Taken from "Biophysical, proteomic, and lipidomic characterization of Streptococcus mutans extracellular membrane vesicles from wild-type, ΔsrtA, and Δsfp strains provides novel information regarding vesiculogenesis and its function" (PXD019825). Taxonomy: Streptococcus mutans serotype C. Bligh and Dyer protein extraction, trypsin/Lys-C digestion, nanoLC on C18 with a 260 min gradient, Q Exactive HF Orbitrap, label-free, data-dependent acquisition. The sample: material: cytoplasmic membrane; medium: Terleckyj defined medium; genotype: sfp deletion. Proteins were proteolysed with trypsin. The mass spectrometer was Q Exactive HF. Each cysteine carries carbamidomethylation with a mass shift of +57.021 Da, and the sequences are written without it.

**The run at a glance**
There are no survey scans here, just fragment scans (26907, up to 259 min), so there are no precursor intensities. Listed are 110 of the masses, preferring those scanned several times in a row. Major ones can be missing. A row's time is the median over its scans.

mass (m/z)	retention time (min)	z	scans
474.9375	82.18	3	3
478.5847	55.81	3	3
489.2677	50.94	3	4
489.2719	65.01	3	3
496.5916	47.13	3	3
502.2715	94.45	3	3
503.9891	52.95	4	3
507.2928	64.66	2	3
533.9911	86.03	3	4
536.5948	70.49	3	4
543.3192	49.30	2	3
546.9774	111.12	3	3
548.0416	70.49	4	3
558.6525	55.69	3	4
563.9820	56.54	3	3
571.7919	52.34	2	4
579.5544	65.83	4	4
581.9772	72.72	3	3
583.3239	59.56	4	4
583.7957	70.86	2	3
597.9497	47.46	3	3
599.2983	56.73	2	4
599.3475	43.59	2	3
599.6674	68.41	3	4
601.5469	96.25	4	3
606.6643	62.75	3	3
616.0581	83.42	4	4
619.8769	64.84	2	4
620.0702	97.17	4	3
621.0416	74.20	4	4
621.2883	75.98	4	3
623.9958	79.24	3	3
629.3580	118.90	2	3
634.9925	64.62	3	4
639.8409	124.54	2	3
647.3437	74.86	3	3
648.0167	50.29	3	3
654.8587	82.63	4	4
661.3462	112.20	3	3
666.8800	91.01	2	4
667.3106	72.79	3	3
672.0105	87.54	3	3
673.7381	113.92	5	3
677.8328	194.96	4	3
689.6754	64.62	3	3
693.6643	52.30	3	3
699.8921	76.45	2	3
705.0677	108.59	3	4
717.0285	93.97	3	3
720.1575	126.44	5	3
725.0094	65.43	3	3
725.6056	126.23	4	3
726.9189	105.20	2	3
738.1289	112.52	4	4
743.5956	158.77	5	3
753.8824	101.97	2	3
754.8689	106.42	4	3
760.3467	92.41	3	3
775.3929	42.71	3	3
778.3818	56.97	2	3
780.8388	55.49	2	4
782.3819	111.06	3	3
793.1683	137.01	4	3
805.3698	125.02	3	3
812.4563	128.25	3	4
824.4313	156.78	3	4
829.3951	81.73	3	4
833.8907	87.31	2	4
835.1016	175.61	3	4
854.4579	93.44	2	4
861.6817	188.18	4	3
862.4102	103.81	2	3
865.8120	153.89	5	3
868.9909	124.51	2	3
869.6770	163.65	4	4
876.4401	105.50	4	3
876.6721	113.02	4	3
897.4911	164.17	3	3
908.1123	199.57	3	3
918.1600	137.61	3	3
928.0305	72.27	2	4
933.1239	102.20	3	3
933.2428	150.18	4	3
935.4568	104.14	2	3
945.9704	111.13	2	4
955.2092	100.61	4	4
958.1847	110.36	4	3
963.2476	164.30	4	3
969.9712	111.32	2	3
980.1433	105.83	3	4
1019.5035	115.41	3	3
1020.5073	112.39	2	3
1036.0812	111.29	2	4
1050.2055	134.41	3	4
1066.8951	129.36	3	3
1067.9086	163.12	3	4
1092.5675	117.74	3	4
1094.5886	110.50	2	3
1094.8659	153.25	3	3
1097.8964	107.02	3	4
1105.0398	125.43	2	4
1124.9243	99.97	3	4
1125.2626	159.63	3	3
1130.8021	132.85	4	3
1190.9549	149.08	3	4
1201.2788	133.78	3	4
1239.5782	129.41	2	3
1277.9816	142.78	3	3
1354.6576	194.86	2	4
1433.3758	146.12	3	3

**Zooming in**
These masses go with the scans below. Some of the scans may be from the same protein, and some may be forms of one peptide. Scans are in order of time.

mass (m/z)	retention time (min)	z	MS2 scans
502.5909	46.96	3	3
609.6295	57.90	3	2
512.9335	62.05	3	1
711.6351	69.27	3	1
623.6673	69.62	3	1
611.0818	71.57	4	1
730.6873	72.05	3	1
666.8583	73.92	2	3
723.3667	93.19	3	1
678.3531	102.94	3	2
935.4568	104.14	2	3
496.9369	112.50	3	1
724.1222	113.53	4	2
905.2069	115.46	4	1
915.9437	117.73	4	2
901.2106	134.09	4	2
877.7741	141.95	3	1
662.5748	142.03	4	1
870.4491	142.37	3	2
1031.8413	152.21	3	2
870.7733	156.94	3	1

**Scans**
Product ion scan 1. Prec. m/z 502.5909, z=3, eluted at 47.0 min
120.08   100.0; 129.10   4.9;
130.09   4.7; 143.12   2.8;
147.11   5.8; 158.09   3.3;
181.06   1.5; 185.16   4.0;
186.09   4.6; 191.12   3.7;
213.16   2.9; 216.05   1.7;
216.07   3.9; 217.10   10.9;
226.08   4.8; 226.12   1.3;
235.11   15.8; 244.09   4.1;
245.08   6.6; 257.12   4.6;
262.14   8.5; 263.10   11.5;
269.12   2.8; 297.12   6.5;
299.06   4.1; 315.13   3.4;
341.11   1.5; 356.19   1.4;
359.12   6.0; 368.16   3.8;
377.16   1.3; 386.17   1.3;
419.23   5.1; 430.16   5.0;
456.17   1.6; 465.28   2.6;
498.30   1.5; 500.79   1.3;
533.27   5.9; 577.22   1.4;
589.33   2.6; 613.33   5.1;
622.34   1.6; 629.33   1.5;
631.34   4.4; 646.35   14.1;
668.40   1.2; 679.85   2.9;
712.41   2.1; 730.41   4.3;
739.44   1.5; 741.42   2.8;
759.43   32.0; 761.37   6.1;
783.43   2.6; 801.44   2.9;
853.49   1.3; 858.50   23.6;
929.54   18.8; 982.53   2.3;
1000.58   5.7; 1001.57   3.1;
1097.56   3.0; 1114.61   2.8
Possible sequences:
#1 FDENAAVIIRDDK (0.99)
Matched peaks: 120.08 -> F immonium, 759.43 -> y6, 858.50 -> y7, 929.54 -> y8, 235.11 -> a2, 646.35 -> y5, 263.10 -> b2, 262.14 -> y2, 245.08 -> int. DE, 297.12 -> int. ENA-H2O, 359.12 -> int. DEN, 533.27 -> y4, 147.11 -> y1, 1000.58 -> y9, 613.33 -> y11-H2O++, 430.16 -> int. DENA, 129.10 -> y1-H2O, 226.08 -> int. EN-H2O, 130.09 -> y1-NH3, 257.12 -> int. NAA, 186.09 -> int. NA, 244.09 -> int. EN, 185.16 -> int. VI-CO, 315.13 -> int. ENA, 158.09 -> int. NA-CO, 213.16 -> int. VI, 679.85 -> y12++, 1114.61 -> y10, 741.42 -> y6-H2O, 465.28 -> y8++, 622.34 -> y11++, 629.33 -> y5-NH3, 341.11 -> int. DEN-H2O, 498.30 -> int. IIRD, 356.19 -> int. NAAV, 577.22 -> b5, 500.79 -> y9++, 377.16 -> y3, 386.17 -> int. ENAA

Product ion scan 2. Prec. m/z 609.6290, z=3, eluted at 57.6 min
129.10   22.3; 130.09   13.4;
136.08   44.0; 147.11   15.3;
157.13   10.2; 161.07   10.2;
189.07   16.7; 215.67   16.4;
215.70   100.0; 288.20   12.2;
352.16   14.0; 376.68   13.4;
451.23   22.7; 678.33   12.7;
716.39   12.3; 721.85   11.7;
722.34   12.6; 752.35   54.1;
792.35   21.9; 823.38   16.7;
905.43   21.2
Possible sequences:
#1 VHDVPEDLVAPYESEK (0.90)
Matched peaks: 752.35 -> y6, 136.08 -> Y immonium, 451.23 -> b4, 129.10 -> y1-H2O, 792.35 -> b7, 905.43 -> b8, 823.38 -> y7, 147.11 -> y1, 352.16 -> b3, 130.09 -> y1-NH3, 376.68 -> y6++

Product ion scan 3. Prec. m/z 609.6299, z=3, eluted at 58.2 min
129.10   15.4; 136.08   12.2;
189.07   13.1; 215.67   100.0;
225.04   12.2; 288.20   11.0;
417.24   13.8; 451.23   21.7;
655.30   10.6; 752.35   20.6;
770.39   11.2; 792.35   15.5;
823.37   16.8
The same precursor as scan 2. The peaks in common include scan 2's b4, b7, y6 and y7.
Possible sequences:
#1 VHDVPEDLVAPYESEK (0.90)
Matched peaks: 451.23 -> b4, 752.35 -> y6, 823.37 -> y7, 792.35 -> b7, 129.10 -> y1-H2O, 136.08 -> Y immonium, 655.30 -> y5

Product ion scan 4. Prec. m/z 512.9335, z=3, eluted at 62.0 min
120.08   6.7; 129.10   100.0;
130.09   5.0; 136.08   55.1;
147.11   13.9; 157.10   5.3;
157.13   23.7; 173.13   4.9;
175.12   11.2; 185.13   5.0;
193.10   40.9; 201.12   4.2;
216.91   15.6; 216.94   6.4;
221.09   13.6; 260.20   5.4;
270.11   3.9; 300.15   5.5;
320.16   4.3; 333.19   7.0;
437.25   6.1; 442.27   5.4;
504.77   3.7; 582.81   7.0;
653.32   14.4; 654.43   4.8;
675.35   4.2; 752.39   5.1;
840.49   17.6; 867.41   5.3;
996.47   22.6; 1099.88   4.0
Possible sequences:
#1 IADLKEDVSEYVR (0.99)
Matched peaks: 136.08 -> Y immonium, 157.13 -> a2, 996.47 -> y8, 653.32 -> y5, 175.12 -> y1, 437.25 -> y3, 300.15 -> b3, 867.41 -> y7, 752.39 -> y6, 185.13 -> b2

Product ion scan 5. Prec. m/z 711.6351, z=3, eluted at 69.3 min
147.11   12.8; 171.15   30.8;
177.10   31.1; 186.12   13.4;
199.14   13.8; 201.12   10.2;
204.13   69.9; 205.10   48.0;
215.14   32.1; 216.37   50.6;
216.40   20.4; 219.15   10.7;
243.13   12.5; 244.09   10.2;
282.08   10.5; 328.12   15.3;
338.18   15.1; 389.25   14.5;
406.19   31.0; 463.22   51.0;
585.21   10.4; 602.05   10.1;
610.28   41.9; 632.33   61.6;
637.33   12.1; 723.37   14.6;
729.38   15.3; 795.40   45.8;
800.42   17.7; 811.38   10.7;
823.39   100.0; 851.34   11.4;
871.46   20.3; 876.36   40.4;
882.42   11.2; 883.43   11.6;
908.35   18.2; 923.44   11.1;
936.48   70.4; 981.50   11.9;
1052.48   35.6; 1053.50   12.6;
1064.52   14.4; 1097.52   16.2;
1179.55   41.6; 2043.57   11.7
Possible sequences: unidentified

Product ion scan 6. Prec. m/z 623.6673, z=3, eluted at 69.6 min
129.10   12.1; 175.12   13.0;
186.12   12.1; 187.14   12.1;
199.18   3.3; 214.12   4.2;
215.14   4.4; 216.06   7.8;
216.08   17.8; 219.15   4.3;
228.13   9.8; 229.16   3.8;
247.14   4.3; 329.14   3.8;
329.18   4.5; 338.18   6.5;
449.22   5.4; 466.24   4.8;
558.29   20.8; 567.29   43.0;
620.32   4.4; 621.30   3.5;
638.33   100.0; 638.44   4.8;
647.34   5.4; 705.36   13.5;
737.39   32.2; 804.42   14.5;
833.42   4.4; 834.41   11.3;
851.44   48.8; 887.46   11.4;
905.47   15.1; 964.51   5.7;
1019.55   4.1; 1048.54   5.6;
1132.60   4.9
Possible sequences:
#1 TKDNVFVTLNVATQYR (0.98)
Matched peaks: 638.33 -> y5, 851.44 -> y7, 567.29 -> y4, 737.39 -> y6, 558.29 -> b5, 905.47 -> b8, 804.42 -> b7, 705.36 -> b6, 175.12 -> y1, 187.14 -> int. TL-CO, 186.12 -> int. NV-CO, 887.46 -> b8-H2O, 834.41 -> y7-NH3, 228.13 -> int. LN, 338.18 -> y2, 964.51 -> y8, 1048.54 -> y9-NH3, 449.22 -> y3-NH3, 1132.60 -> b10, 466.24 -> y3, 329.18 -> int. TLN, 215.14 -> int. TL, 620.32 -> y5-H2O, 833.42 -> y7-H2O, 219.15 -> int. VF-CO, 247.14 -> int. VF, 214.12 -> int. NV, 329.14 -> int. DNV, 621.30 -> y5-NH3

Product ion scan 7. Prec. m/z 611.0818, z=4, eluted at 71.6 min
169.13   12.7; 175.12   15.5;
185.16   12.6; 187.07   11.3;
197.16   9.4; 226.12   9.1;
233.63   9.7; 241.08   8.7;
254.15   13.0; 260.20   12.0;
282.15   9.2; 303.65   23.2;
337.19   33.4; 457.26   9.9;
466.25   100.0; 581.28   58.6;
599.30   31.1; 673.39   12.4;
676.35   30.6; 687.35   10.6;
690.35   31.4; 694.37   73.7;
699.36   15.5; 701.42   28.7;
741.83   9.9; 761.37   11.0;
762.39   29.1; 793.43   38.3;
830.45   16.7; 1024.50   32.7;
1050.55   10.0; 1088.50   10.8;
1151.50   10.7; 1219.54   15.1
Possible sequences:
#1 KIGNLEYNHQLSLTEAQEIIK (0.90)
Matched peaks: 466.25 -> y8++, 690.35 -> b18+++, 599.30 -> b10++, 701.42 -> y6, 830.45 -> y7, 699.36 -> b12++, 260.20 -> y2, 457.26 -> y8-H2O++

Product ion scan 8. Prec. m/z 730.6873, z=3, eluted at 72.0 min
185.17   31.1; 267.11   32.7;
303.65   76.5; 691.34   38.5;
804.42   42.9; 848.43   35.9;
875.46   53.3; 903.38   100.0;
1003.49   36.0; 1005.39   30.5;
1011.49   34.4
Possible sequences:
#1 HEITSN[+0.9840]GYVNAQAITQWEK (0.90)
Matched peaks: 903.38 -> b8, 875.46 -> y7, 804.42 -> y6, 691.34 -> y5, 267.11 -> b2

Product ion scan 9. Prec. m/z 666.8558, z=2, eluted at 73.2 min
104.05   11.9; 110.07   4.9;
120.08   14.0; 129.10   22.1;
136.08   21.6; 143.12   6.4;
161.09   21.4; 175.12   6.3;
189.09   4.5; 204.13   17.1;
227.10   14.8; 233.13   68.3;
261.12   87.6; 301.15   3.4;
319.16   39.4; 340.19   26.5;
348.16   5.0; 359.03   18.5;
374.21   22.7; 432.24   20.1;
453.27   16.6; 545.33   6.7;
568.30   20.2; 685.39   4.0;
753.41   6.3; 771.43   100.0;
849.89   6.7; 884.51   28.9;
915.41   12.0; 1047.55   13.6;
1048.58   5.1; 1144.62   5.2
Possible sequences:
#1 TSPYLPEIIN[+0.9840]GK (0.99)
Matched peaks: 771.43 -> y7, 261.12 -> int. PY, 233.13 -> int. PY-CO, 319.16 -> y3, 884.51 -> y8, 340.19 -> int. LPE, 374.21 -> int. PYL, 129.10 -> y1-H2O, 136.08 -> Y immonium, 161.09 -> a2, 568.30 -> int. PEIIN[+0.9840], 432.24 -> y4, 204.13 -> y2, 453.27 -> int. LPEI, 227.10 -> int. PE, 545.33 -> y5, 753.41 -> y7-H2O, 1144.62 -> y10, 348.16 -> int. SPY, 189.09 -> b2

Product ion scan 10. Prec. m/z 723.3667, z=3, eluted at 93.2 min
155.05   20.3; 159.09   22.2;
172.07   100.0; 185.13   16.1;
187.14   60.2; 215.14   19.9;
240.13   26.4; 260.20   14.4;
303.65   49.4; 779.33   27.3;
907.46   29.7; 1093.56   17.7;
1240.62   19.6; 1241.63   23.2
Possible sequences:
#1 GNITEYLHFGNSNGGSFILK (0.90)
Matched peaks: 172.07 -> b2, 187.14 -> y3++, 1241.63 -> y12 M+1, 155.05 -> b2-NH3, 215.14 -> int. IT, 1240.62 -> y12, 1093.56 -> y11, 260.20 -> y2

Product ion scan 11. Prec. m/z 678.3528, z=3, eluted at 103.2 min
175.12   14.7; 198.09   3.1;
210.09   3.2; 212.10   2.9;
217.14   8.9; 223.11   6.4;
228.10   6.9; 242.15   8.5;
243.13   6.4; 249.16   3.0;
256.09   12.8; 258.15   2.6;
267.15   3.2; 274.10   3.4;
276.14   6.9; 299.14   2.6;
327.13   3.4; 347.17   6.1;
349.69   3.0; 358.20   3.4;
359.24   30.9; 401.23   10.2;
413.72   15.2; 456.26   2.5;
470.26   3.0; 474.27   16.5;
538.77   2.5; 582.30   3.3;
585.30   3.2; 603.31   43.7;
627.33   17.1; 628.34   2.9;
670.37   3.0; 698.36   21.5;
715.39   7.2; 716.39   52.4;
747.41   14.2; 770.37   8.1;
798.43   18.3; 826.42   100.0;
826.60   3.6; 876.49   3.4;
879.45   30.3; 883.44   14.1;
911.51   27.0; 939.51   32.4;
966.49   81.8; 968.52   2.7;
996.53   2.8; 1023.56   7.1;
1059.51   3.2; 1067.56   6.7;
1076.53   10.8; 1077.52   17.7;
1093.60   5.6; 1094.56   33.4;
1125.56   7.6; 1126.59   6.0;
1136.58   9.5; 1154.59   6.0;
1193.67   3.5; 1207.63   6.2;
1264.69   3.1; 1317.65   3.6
Possible sequences:
#1 LMRPEAQIQSYIEDALR (0.99)
Matched peaks: 826.42 -> b7, 966.49 -> y8, 716.39 -> y6, 603.31 -> y5, 1094.56 -> y9, 939.51 -> b8, 359.24 -> y3, 879.45 -> y7, 911.51 -> a8, 698.36 -> b6, 798.43 -> a7, 1077.52 -> y9-NH3, 627.33 -> b5, 474.27 -> y4, 413.72 -> b7++, 175.12 -> y1, 1076.53 -> y9-H2O, 401.23 -> b3, 1136.58 -> b10-H2O, 217.14 -> a2, 242.15 -> int. QI, 1067.56 -> b9, 243.13 -> int. IE, 1207.63 -> y10, 1154.59 -> b10, 1317.65 -> b11, 585.30 -> y5-H2O, 470.26 -> b8++, 349.69 -> b6++, 670.37 -> a6, 538.77 -> y9-H2O++

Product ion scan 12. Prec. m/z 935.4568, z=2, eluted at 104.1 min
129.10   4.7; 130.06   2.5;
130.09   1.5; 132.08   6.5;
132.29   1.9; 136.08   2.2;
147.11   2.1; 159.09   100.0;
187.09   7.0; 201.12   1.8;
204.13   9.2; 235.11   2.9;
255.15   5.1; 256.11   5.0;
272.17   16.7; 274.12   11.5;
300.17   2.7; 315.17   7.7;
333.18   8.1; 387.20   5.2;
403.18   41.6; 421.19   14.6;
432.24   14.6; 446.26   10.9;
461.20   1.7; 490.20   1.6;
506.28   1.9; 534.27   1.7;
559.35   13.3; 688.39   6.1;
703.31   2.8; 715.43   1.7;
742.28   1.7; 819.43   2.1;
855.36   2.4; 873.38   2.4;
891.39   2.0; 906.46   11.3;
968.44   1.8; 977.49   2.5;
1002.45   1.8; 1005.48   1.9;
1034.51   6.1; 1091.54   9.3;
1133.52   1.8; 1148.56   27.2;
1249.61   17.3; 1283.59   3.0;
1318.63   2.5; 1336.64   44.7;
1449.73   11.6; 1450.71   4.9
Possible sequences:
#1 FSWISTGGGASMELLEGK (0.99)
Matched peaks: 159.09 -> W immonium, 1336.64 -> y14, 403.18 -> b3-H2O, 1148.56 -> y12, 1249.61 -> y13, 272.17 -> int. WI-CO, 421.19 -> b3, 559.35 -> y5, 1449.73 -> y15, 274.12 -> int. SW, 906.46 -> y8, 446.26 -> y4, 1091.54 -> y11, 204.13 -> y2, 333.18 -> y3, 315.17 -> y3-H2O, 1034.51 -> y10, 688.39 -> y6, 387.20 -> int. SWI, 256.11 -> int. SW-H2O, 129.10 -> y1-H2O, 235.11 -> b2, 300.17 -> int. WI, 977.49 -> y9, 1318.63 -> y14-H2O, 819.43 -> y7, 147.11 -> y1, 506.28 -> a4, 201.12 -> int. IS, 534.27 -> b4, 461.20 -> int. SMEL, 130.09 -> y1-NH3

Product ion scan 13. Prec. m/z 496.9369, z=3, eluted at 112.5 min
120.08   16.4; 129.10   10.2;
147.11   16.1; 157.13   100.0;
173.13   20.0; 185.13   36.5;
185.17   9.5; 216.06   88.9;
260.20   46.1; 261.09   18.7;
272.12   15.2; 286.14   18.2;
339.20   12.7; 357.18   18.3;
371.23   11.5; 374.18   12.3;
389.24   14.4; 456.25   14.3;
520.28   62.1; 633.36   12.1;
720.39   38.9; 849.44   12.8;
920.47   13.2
Possible sequences:
#1 AIVDGLAESIMELK (0.99)
Matched peaks: 157.13 -> a2, 520.28 -> y4, 260.20 -> y2, 720.39 -> y6, 185.13 -> b2, 261.09 -> int. ME, 357.18 -> int. DGLA, 286.14 -> int. DGL, 147.11 -> y1, 272.12 -> int. VDG, 389.24 -> y3, 456.25 -> b5, 920.47 -> y8, 849.44 -> y7, 374.18 -> int. IME, 633.36 -> y5, 371.23 -> y3-H2O, 129.10 -> y1-H2O

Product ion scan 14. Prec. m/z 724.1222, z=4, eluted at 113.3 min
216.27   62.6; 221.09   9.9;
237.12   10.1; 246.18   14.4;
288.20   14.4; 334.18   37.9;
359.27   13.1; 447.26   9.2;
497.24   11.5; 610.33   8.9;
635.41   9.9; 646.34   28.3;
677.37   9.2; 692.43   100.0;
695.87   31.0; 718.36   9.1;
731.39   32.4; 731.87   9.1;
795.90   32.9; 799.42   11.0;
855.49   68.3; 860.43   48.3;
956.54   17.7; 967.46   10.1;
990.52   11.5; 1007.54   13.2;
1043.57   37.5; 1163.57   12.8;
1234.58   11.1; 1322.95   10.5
Possible sequences:
#1 KDEIALEVQHQVAEEMSTYGYIIVK (0.99)
Matched peaks: 692.43 -> y6, 855.49 -> y7, 860.43 -> b15++, 334.18 -> int. GYI, 1043.57 -> y9, 795.90 -> b14++, 731.39 -> b13++, 695.87 -> b12++, 646.34 -> b11++, 956.54 -> y8, 246.18 -> y2, 359.27 -> y3, 497.24 -> int. YGYI, 799.42 -> b7, 635.41 -> y5, 221.09 -> int. YG, 447.26 -> int. GYII

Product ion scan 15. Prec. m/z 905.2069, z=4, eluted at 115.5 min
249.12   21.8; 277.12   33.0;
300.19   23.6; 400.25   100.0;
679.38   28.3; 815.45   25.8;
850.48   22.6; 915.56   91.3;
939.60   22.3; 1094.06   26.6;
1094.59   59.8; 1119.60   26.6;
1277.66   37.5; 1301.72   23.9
Possible sequences:
#1 TVVWNGPMGVFENPDFQAGTIGVM[+15.9949]DAIVKQPGVK (0.60)
Matched peaks: 400.25 -> y4, 277.12 -> int. FE, 679.38 -> y13++, 300.19 -> b3, 850.48 -> y17++, 939.60 -> y9, 249.12 -> int. FE-CO

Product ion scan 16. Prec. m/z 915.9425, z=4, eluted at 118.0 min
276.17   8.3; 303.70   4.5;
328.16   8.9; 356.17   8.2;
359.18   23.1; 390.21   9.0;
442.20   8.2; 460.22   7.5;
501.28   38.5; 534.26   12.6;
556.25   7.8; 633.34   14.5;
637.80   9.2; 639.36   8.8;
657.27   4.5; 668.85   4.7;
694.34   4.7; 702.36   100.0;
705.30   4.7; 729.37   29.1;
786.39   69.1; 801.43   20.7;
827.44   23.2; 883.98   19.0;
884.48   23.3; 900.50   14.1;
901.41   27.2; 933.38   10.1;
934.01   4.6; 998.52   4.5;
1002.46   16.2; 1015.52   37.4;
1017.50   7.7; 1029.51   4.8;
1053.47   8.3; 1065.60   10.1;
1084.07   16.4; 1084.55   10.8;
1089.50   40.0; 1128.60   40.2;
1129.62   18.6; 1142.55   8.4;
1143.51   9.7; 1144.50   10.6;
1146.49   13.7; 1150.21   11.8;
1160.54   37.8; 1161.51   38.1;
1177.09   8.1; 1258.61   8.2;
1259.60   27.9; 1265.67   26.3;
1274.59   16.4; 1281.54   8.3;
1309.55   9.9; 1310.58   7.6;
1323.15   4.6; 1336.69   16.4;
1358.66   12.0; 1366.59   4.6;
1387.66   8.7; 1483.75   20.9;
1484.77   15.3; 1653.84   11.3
Possible sequences:
#1 NVNNYAGHFEYGQGDEVLGIFAHLDVVPAGSGWK (0.99)
Matched peaks: 702.36 -> y7, 1128.60 -> y11, 1089.50 -> b20++, 1015.52 -> y10, 1265.67 -> y12, 884.48 -> y17++ M+1, 827.44 -> y16++, 1483.75 -> y14, 801.43 -> y8, 883.98 -> y17++, 1336.69 -> y13, 1084.07 -> y21++, 633.34 -> y12++, 900.50 -> y9, 1146.49 -> b10, 534.26 -> y5, 1309.55 -> b11, 390.21 -> y3, 328.16 -> b3, 1387.66 -> y26-NH3++, 442.20 -> b4, 556.25 -> int. PAGSGW, 460.22 -> y4-NH3, 668.85 -> y13++, 1366.59 -> b12

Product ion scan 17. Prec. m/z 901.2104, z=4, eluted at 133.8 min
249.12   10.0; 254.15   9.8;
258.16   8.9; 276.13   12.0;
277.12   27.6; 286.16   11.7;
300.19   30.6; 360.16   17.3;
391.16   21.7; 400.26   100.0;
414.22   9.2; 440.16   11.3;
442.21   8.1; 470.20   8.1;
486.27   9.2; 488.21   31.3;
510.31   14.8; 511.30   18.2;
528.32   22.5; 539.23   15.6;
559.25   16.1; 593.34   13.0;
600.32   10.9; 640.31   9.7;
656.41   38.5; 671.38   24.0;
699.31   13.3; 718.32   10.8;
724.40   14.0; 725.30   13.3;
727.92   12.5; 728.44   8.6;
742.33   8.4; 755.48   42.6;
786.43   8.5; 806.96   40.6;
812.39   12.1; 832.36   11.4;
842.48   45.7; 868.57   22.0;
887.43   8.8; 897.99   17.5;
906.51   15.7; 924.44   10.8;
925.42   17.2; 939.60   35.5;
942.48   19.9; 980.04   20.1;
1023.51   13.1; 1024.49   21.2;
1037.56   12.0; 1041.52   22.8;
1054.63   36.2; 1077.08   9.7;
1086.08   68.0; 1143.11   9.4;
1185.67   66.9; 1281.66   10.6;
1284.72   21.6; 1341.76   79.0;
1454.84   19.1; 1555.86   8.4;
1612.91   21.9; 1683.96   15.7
Possible sequences:
#1 TVVWNGPMGVFENPDFQAGTIGVMDAIVKQPGVK (0.99)
Matched peaks: 400.26 -> y4, 1341.76 -> y13, 1086.08 -> y21++, 1185.67 -> y11, 842.48 -> y17++, 755.48 -> y7, 806.96 -> y16++, 656.41 -> y6, 1054.63 -> y10, 939.60 -> y9, 488.21 -> int. FENP, 300.19 -> b3, 277.12 -> int. FE, 671.38 -> y13++, 1041.52 -> b10, 528.32 -> y5, 868.57 -> y8, 1612.91 -> y16, 391.16 -> int. FEN, 1284.72 -> y12, 1024.49 -> b10-NH3, 980.04 -> y19++, 1454.84 -> y14, 897.99 -> y18-NH3++, 360.16 -> int. PDF, 925.42 -> b9-NH3, 559.25 -> int. PDFQA, 906.51 -> y18++, 1683.96 -> y17, 724.40 -> y21+++, 1023.51 -> b10-H2O, 593.34 -> y11++, 727.92 -> y14++, 276.13 -> int. FQ, 1037.56 -> y20++, 286.16 -> int. VW, 600.32 -> b5, 924.44 -> b9-H2O, 249.12 -> int. FE-CO, 254.15 -> int. PGV, 1077.08 -> y21-H2O++, 640.31 -> b6-NH3, 1143.11 -> y22++, 486.27 -> b4, 258.16 -> int. VW-CO

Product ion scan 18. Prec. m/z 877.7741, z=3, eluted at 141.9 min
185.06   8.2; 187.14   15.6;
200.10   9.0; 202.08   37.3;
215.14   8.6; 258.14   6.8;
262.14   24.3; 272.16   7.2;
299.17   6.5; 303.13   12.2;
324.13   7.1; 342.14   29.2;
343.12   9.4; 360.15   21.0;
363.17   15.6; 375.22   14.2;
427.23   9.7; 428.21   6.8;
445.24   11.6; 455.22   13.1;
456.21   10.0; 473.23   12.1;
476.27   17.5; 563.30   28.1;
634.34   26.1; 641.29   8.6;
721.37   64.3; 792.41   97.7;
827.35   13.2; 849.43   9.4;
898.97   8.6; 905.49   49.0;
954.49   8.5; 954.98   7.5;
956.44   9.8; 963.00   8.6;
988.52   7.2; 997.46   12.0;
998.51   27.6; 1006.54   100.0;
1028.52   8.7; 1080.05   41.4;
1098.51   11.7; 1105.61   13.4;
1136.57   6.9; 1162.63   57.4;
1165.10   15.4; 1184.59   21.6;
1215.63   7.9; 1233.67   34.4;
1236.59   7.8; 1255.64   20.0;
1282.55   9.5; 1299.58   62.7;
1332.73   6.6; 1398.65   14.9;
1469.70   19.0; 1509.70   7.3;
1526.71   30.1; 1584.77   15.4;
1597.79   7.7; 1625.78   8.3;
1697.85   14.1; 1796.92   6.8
Possible sequences:
#1 SNTGIYAQVIDDVAGVTLASASTLDK, carrying a sodium ion in place of a proton (+21.982 Da) at an undetermined site (0.90)
Matched peaks: 1006.54 -> y10, 792.41 -> y8, 721.37 -> y7, 1299.58 -> b12, 1162.63 -> y12, 905.49 -> y9, 1080.05 -> y21++, 202.08 -> b2, 1233.67 -> y13, 1526.71 -> b15, 342.14 -> b4-H2O, 563.30 -> y5, 998.51 -> y20++, 634.34 -> y6, 262.14 -> y2, 360.15 -> b4, 476.27 -> y4, 187.14 -> int. TL-CO, 363.17 -> int. YAQ, 1165.10 -> y23++, 1584.77 -> y16, 1398.65 -> b13, 375.22 -> y3, 1697.85 -> y17, 1105.61 -> y11, 455.22 -> b5-H2O, 303.13 -> b3, 473.23 -> b5, 445.24 -> a5, 456.21 -> b5-NH3, 1282.55 -> b12-NH3, 343.12 -> b4-NH3, 849.43 -> y17++, 200.10 -> int. AQ, 215.14 -> int. TL, 963.00 -> y19++, 898.97 -> y18++, 1625.78 -> b16, 185.06 -> b2-NH3, 1597.79 -> a16, 988.52 -> y10-H2O, 272.16 -> int. TGI, 1796.92 -> y18, 258.14 -> int. GVT, 1332.73 -> y14, 299.17 -> int. AQV

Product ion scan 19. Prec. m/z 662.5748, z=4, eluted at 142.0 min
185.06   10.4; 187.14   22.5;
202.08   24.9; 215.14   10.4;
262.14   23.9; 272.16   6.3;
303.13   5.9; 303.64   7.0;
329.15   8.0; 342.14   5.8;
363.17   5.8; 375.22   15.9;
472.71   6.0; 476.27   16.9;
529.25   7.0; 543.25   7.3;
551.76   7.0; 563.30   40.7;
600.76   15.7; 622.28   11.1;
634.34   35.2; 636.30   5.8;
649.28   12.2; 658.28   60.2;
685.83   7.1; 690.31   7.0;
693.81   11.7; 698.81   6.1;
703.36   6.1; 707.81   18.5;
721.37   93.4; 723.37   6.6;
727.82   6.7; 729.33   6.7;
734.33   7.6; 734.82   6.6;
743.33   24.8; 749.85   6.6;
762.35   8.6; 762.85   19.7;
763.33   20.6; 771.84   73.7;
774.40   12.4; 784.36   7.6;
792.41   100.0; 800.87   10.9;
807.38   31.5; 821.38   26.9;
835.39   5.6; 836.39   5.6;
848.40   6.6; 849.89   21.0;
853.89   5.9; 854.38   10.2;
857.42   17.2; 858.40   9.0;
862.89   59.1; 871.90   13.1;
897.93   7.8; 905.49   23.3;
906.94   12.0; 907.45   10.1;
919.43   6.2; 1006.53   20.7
Against scan 18, this peptide measures about 15.97 Da heavier. The peaks in common include that scan's y2, y3, y4, y5, y6, y7, y8 and y9. Shifted by that mass, divided by the ion's charge: that scan's y17++ to 857.42.
Possible sequences:
#1 SNTGIYAQVIDDVAGVTLASASTLDK, carrying a calcium ion in place of two protons (+37.947 Da) at an undetermined site (0.90)
Matched peaks: 792.41 -> y8, 721.37 -> y7, 563.30 -> y5, 634.34 -> y6, 202.08 -> b2, 262.14 -> y2, 905.49 -> y9, 187.14 -> int. TL-CO, 857.42 -> y17++, 476.27 -> y4, 375.22 -> y3, 774.40 -> y8-H2O, 800.87 -> y16++, 215.14 -> int. TL, 185.06 -> b2-NH3, 690.31 -> b7-NH3, 848.40 -> y17-H2O++, 272.16 -> int. TGI, 703.36 -> y7-H2O, 303.13 -> b3, 342.14 -> b4-H2O, 363.17 -> int. YAQ, 636.30 -> b6, 835.39 -> b8

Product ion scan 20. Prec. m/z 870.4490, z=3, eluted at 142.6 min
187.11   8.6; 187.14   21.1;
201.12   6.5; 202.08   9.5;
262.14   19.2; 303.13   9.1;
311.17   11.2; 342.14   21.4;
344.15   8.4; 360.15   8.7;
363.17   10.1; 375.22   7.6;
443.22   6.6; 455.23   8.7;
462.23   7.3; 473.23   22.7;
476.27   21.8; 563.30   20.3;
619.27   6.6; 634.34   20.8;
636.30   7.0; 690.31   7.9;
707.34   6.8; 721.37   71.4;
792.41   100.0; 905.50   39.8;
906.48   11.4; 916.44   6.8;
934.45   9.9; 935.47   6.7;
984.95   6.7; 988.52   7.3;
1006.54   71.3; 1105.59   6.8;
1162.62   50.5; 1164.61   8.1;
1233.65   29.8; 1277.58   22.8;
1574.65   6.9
Relative to scan 18, the neutral mass is about 21.98 Da lighter. Recurring here: that scan's y6, y7, y8, y9, y10, y11, y12 and y13. Shifted by that mass: that scan's b12 to 1277.58.
Possible sequences:
#1 SNTGIYAQVIDDVAGVTLASASTLDK (0.99)
Matched peaks: 792.41 -> y8, 721.37 -> y7, 1006.54 -> y10, 1162.62 -> y12, 905.50 -> y9, 1233.65 -> y13, 1277.58 -> b12, 473.23 -> b5, 476.27 -> y4, 342.14 -> b4-H2O, 634.34 -> y6, 563.30 -> y5, 262.14 -> y2, 363.17 -> int. YAQ, 934.45 -> b9, 202.08 -> b2, 303.13 -> b3, 360.15 -> b4, 455.23 -> b5-H2O, 690.31 -> b7-NH3, 375.22 -> y3, 462.23 -> int. YAQV, 988.52 -> y10-H2O, 636.30 -> b6, 707.34 -> b7, 916.44 -> b9-H2O, 1105.59 -> y11, 619.27 -> b6-NH3, 201.12 -> int. VT

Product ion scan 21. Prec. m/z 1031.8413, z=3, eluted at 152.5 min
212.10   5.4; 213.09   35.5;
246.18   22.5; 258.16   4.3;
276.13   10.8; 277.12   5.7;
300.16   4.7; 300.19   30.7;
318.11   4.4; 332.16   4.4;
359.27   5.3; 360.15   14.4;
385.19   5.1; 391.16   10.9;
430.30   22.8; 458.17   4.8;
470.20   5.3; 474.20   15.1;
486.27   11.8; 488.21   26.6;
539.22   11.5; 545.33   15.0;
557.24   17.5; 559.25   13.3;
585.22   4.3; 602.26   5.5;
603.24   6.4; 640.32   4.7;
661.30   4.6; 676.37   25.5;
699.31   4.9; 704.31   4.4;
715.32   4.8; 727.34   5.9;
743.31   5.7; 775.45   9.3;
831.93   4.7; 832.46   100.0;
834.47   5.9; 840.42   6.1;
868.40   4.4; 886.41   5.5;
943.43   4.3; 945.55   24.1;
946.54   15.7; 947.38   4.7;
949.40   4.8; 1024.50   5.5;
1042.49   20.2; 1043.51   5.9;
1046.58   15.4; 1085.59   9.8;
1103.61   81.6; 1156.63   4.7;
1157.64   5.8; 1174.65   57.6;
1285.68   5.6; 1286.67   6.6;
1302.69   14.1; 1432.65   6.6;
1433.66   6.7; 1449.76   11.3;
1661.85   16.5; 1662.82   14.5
Possible sequences:
#1 TVVWN[+0.9840]GPMGVFENPDFQAGTIGVMDAIVK (0.95)
Matched peaks: 832.46 -> y8, 1103.61 -> y11, 1174.65 -> y12, 213.09 -> int. PD, 300.19 -> b3, 488.21 -> int. FENP, 676.37 -> y6, 945.55 -> y9, 430.30 -> y4, 246.18 -> y2, 1042.49 -> b10, 1661.85 -> y16, 1046.58 -> y10, 545.33 -> y5, 360.15 -> int. PDF, 1302.69 -> y13, 559.25 -> int. PDFQA, 486.27 -> b4, 1449.76 -> y14, 391.16 -> int. FEN, 276.13 -> int. FQ, 1085.59 -> y11-H2O, 775.45 -> y7, 1433.66 -> b13 M+1, 1432.65 -> b13, 1157.64 -> y12-NH3, 277.12 -> int. FE, 1285.68 -> y13-NH3, 886.41 -> b8, 1024.50 -> b10-H2O, 212.10 -> int. NP, 359.27 -> y3, 385.19 -> int. PMGV, 1156.63 -> y12-H2O, 640.32 -> b6-H2O, 661.30 -> int. PMGVFE, 868.40 -> b8-H2O, 943.43 -> b9

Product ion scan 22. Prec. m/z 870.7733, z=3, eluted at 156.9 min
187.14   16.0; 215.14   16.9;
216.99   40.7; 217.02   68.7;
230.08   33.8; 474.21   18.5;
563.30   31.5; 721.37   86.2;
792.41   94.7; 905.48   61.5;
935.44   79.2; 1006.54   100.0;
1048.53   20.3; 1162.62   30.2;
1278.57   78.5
Against scan 20, the neutral mass is about 0.97 Da heavier. Recurring here: scan 20's y5, y7, y8, y9, y10 and y12. Shifted by that mass: that scan's b5 to 474.21, b9 to 935.44, b12 to 1278.57.
Possible sequences:
#1 SN[+0.9840]TGIYAQVIDDVAGVTLASASTLDK (0.80)
Matched peaks: 1006.54 -> y10, 792.41 -> y8, 721.37 -> y7, 935.44 -> b9, 1278.57 -> b12, 905.48 -> y9, 563.30 -> y5, 1162.62 -> y12, 1048.53 -> b10, 474.21 -> b5, 215.14 -> int. TL, 187.14 -> int. TL-CO

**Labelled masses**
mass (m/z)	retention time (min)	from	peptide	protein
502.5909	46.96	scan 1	FDENAAVIIRDDK	rplN
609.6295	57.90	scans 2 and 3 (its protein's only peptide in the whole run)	VHDVPEDLVAPYESEK	Acyl-[acyl-carrier-protein] thioesterase (A0AAX1K3G6) (rests on one peptide)
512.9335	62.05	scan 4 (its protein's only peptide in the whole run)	IADLKEDVSEYVR	ALKD2 (rests on one peptide)
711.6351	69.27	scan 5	unlabelled	-
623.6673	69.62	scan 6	TKDNVFVTLNVATQYR	SPFH domain-containing protein (A0AAX1K0Y4)
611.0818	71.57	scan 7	KIGNLEYNHQLSLTEAQEIIK	CYTH domain-containing protein (Q8DU95)
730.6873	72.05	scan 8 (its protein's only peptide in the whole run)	HEITSN[+0.9840]GYVNAQAITQWEK	Acyl-[acyl-carrier-protein] thioesterase (A0AAX1K3G6) (rests on one peptide)
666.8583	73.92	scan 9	TSPYLPEIIN[+0.9840]GK	pepV
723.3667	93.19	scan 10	GNITEYLHFGNSNGGSFILK	pepV
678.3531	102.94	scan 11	LMRPEAQIQSYIEDALR	SPFH domain-containing protein (A0AAX1K0Y4)
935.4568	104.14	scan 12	FSWISTGGGASMELLEGK	pgk
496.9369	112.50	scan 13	AIVDGLAESIMELK	SPFH domain-containing protein (A0AAX1K0Y4)
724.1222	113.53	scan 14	KDEIALEVQHQVAEEMSTYGYIIVK	SPFH domain-containing protein (A0AAX1K0Y4)
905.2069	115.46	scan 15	TVVWNGPMGVFENPDFQAGTIGVM[+15.9949]DAIVKQPGVK (uncertain)	pgk, if the peptide is right
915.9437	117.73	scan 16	NVNNYAGHFEYGQGDEVLGIFAHLDVVPAGSGWK	pepV
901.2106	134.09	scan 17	TVVWNGPMGVFENPDFQAGTIGVMDAIVKQPGVK	pgk
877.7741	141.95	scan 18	SNTGIYAQVIDDVAGVTLASASTLDK with a sodium ion in place of a proton (+21.982 Da); the site is not settled	rplR
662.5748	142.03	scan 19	SNTGIYAQVIDDVAGVTLASASTLDK and a calcium ion in place of two protons (+37.947 Da), position not fixed by the fragments	rplR
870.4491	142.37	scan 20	SNTGIYAQVIDDVAGVTLASASTLDK	rplR
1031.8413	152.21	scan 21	TVVWN[+0.9840]GPMGVFENPDFQAGTIGVMDAIVK	pgk
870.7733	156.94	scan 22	SN[+0.9840]TGIYAQVIDDVAGVTLASASTLDK (uncertain)	rplR, if the peptide is right

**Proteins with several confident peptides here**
- Scans 2, 3 and 8: 2 peptides of Acyl-[acyl-carrier-protein] thioesterase (IGS65_001560, A0AAX1K3G6). These scans cover residues 121-136 and 223-241 of its 242 residues.
- Scans 6, 11, 13 and 14: 4 peptides of SPFH domain-containing protein (IGS65_006640, A0AAX1K0Y4). These scans cover residues 77-92, 105-121, 136-160 and 224-237 of its 295 residues.
- Scans 9, 10 and 16: 3 peptides of Dipeptidase (pepV, Q8DTT4). These scans cover residues 65-110 and 189-208 of its 470 residues.
- Scans 12, 17 and 21: 3 peptides of Phosphoglycerate kinase (pgk, Q8DVV2). These scans cover residues 316-349 and 370-387 of its 398 residues. Scan 15 may belong here too.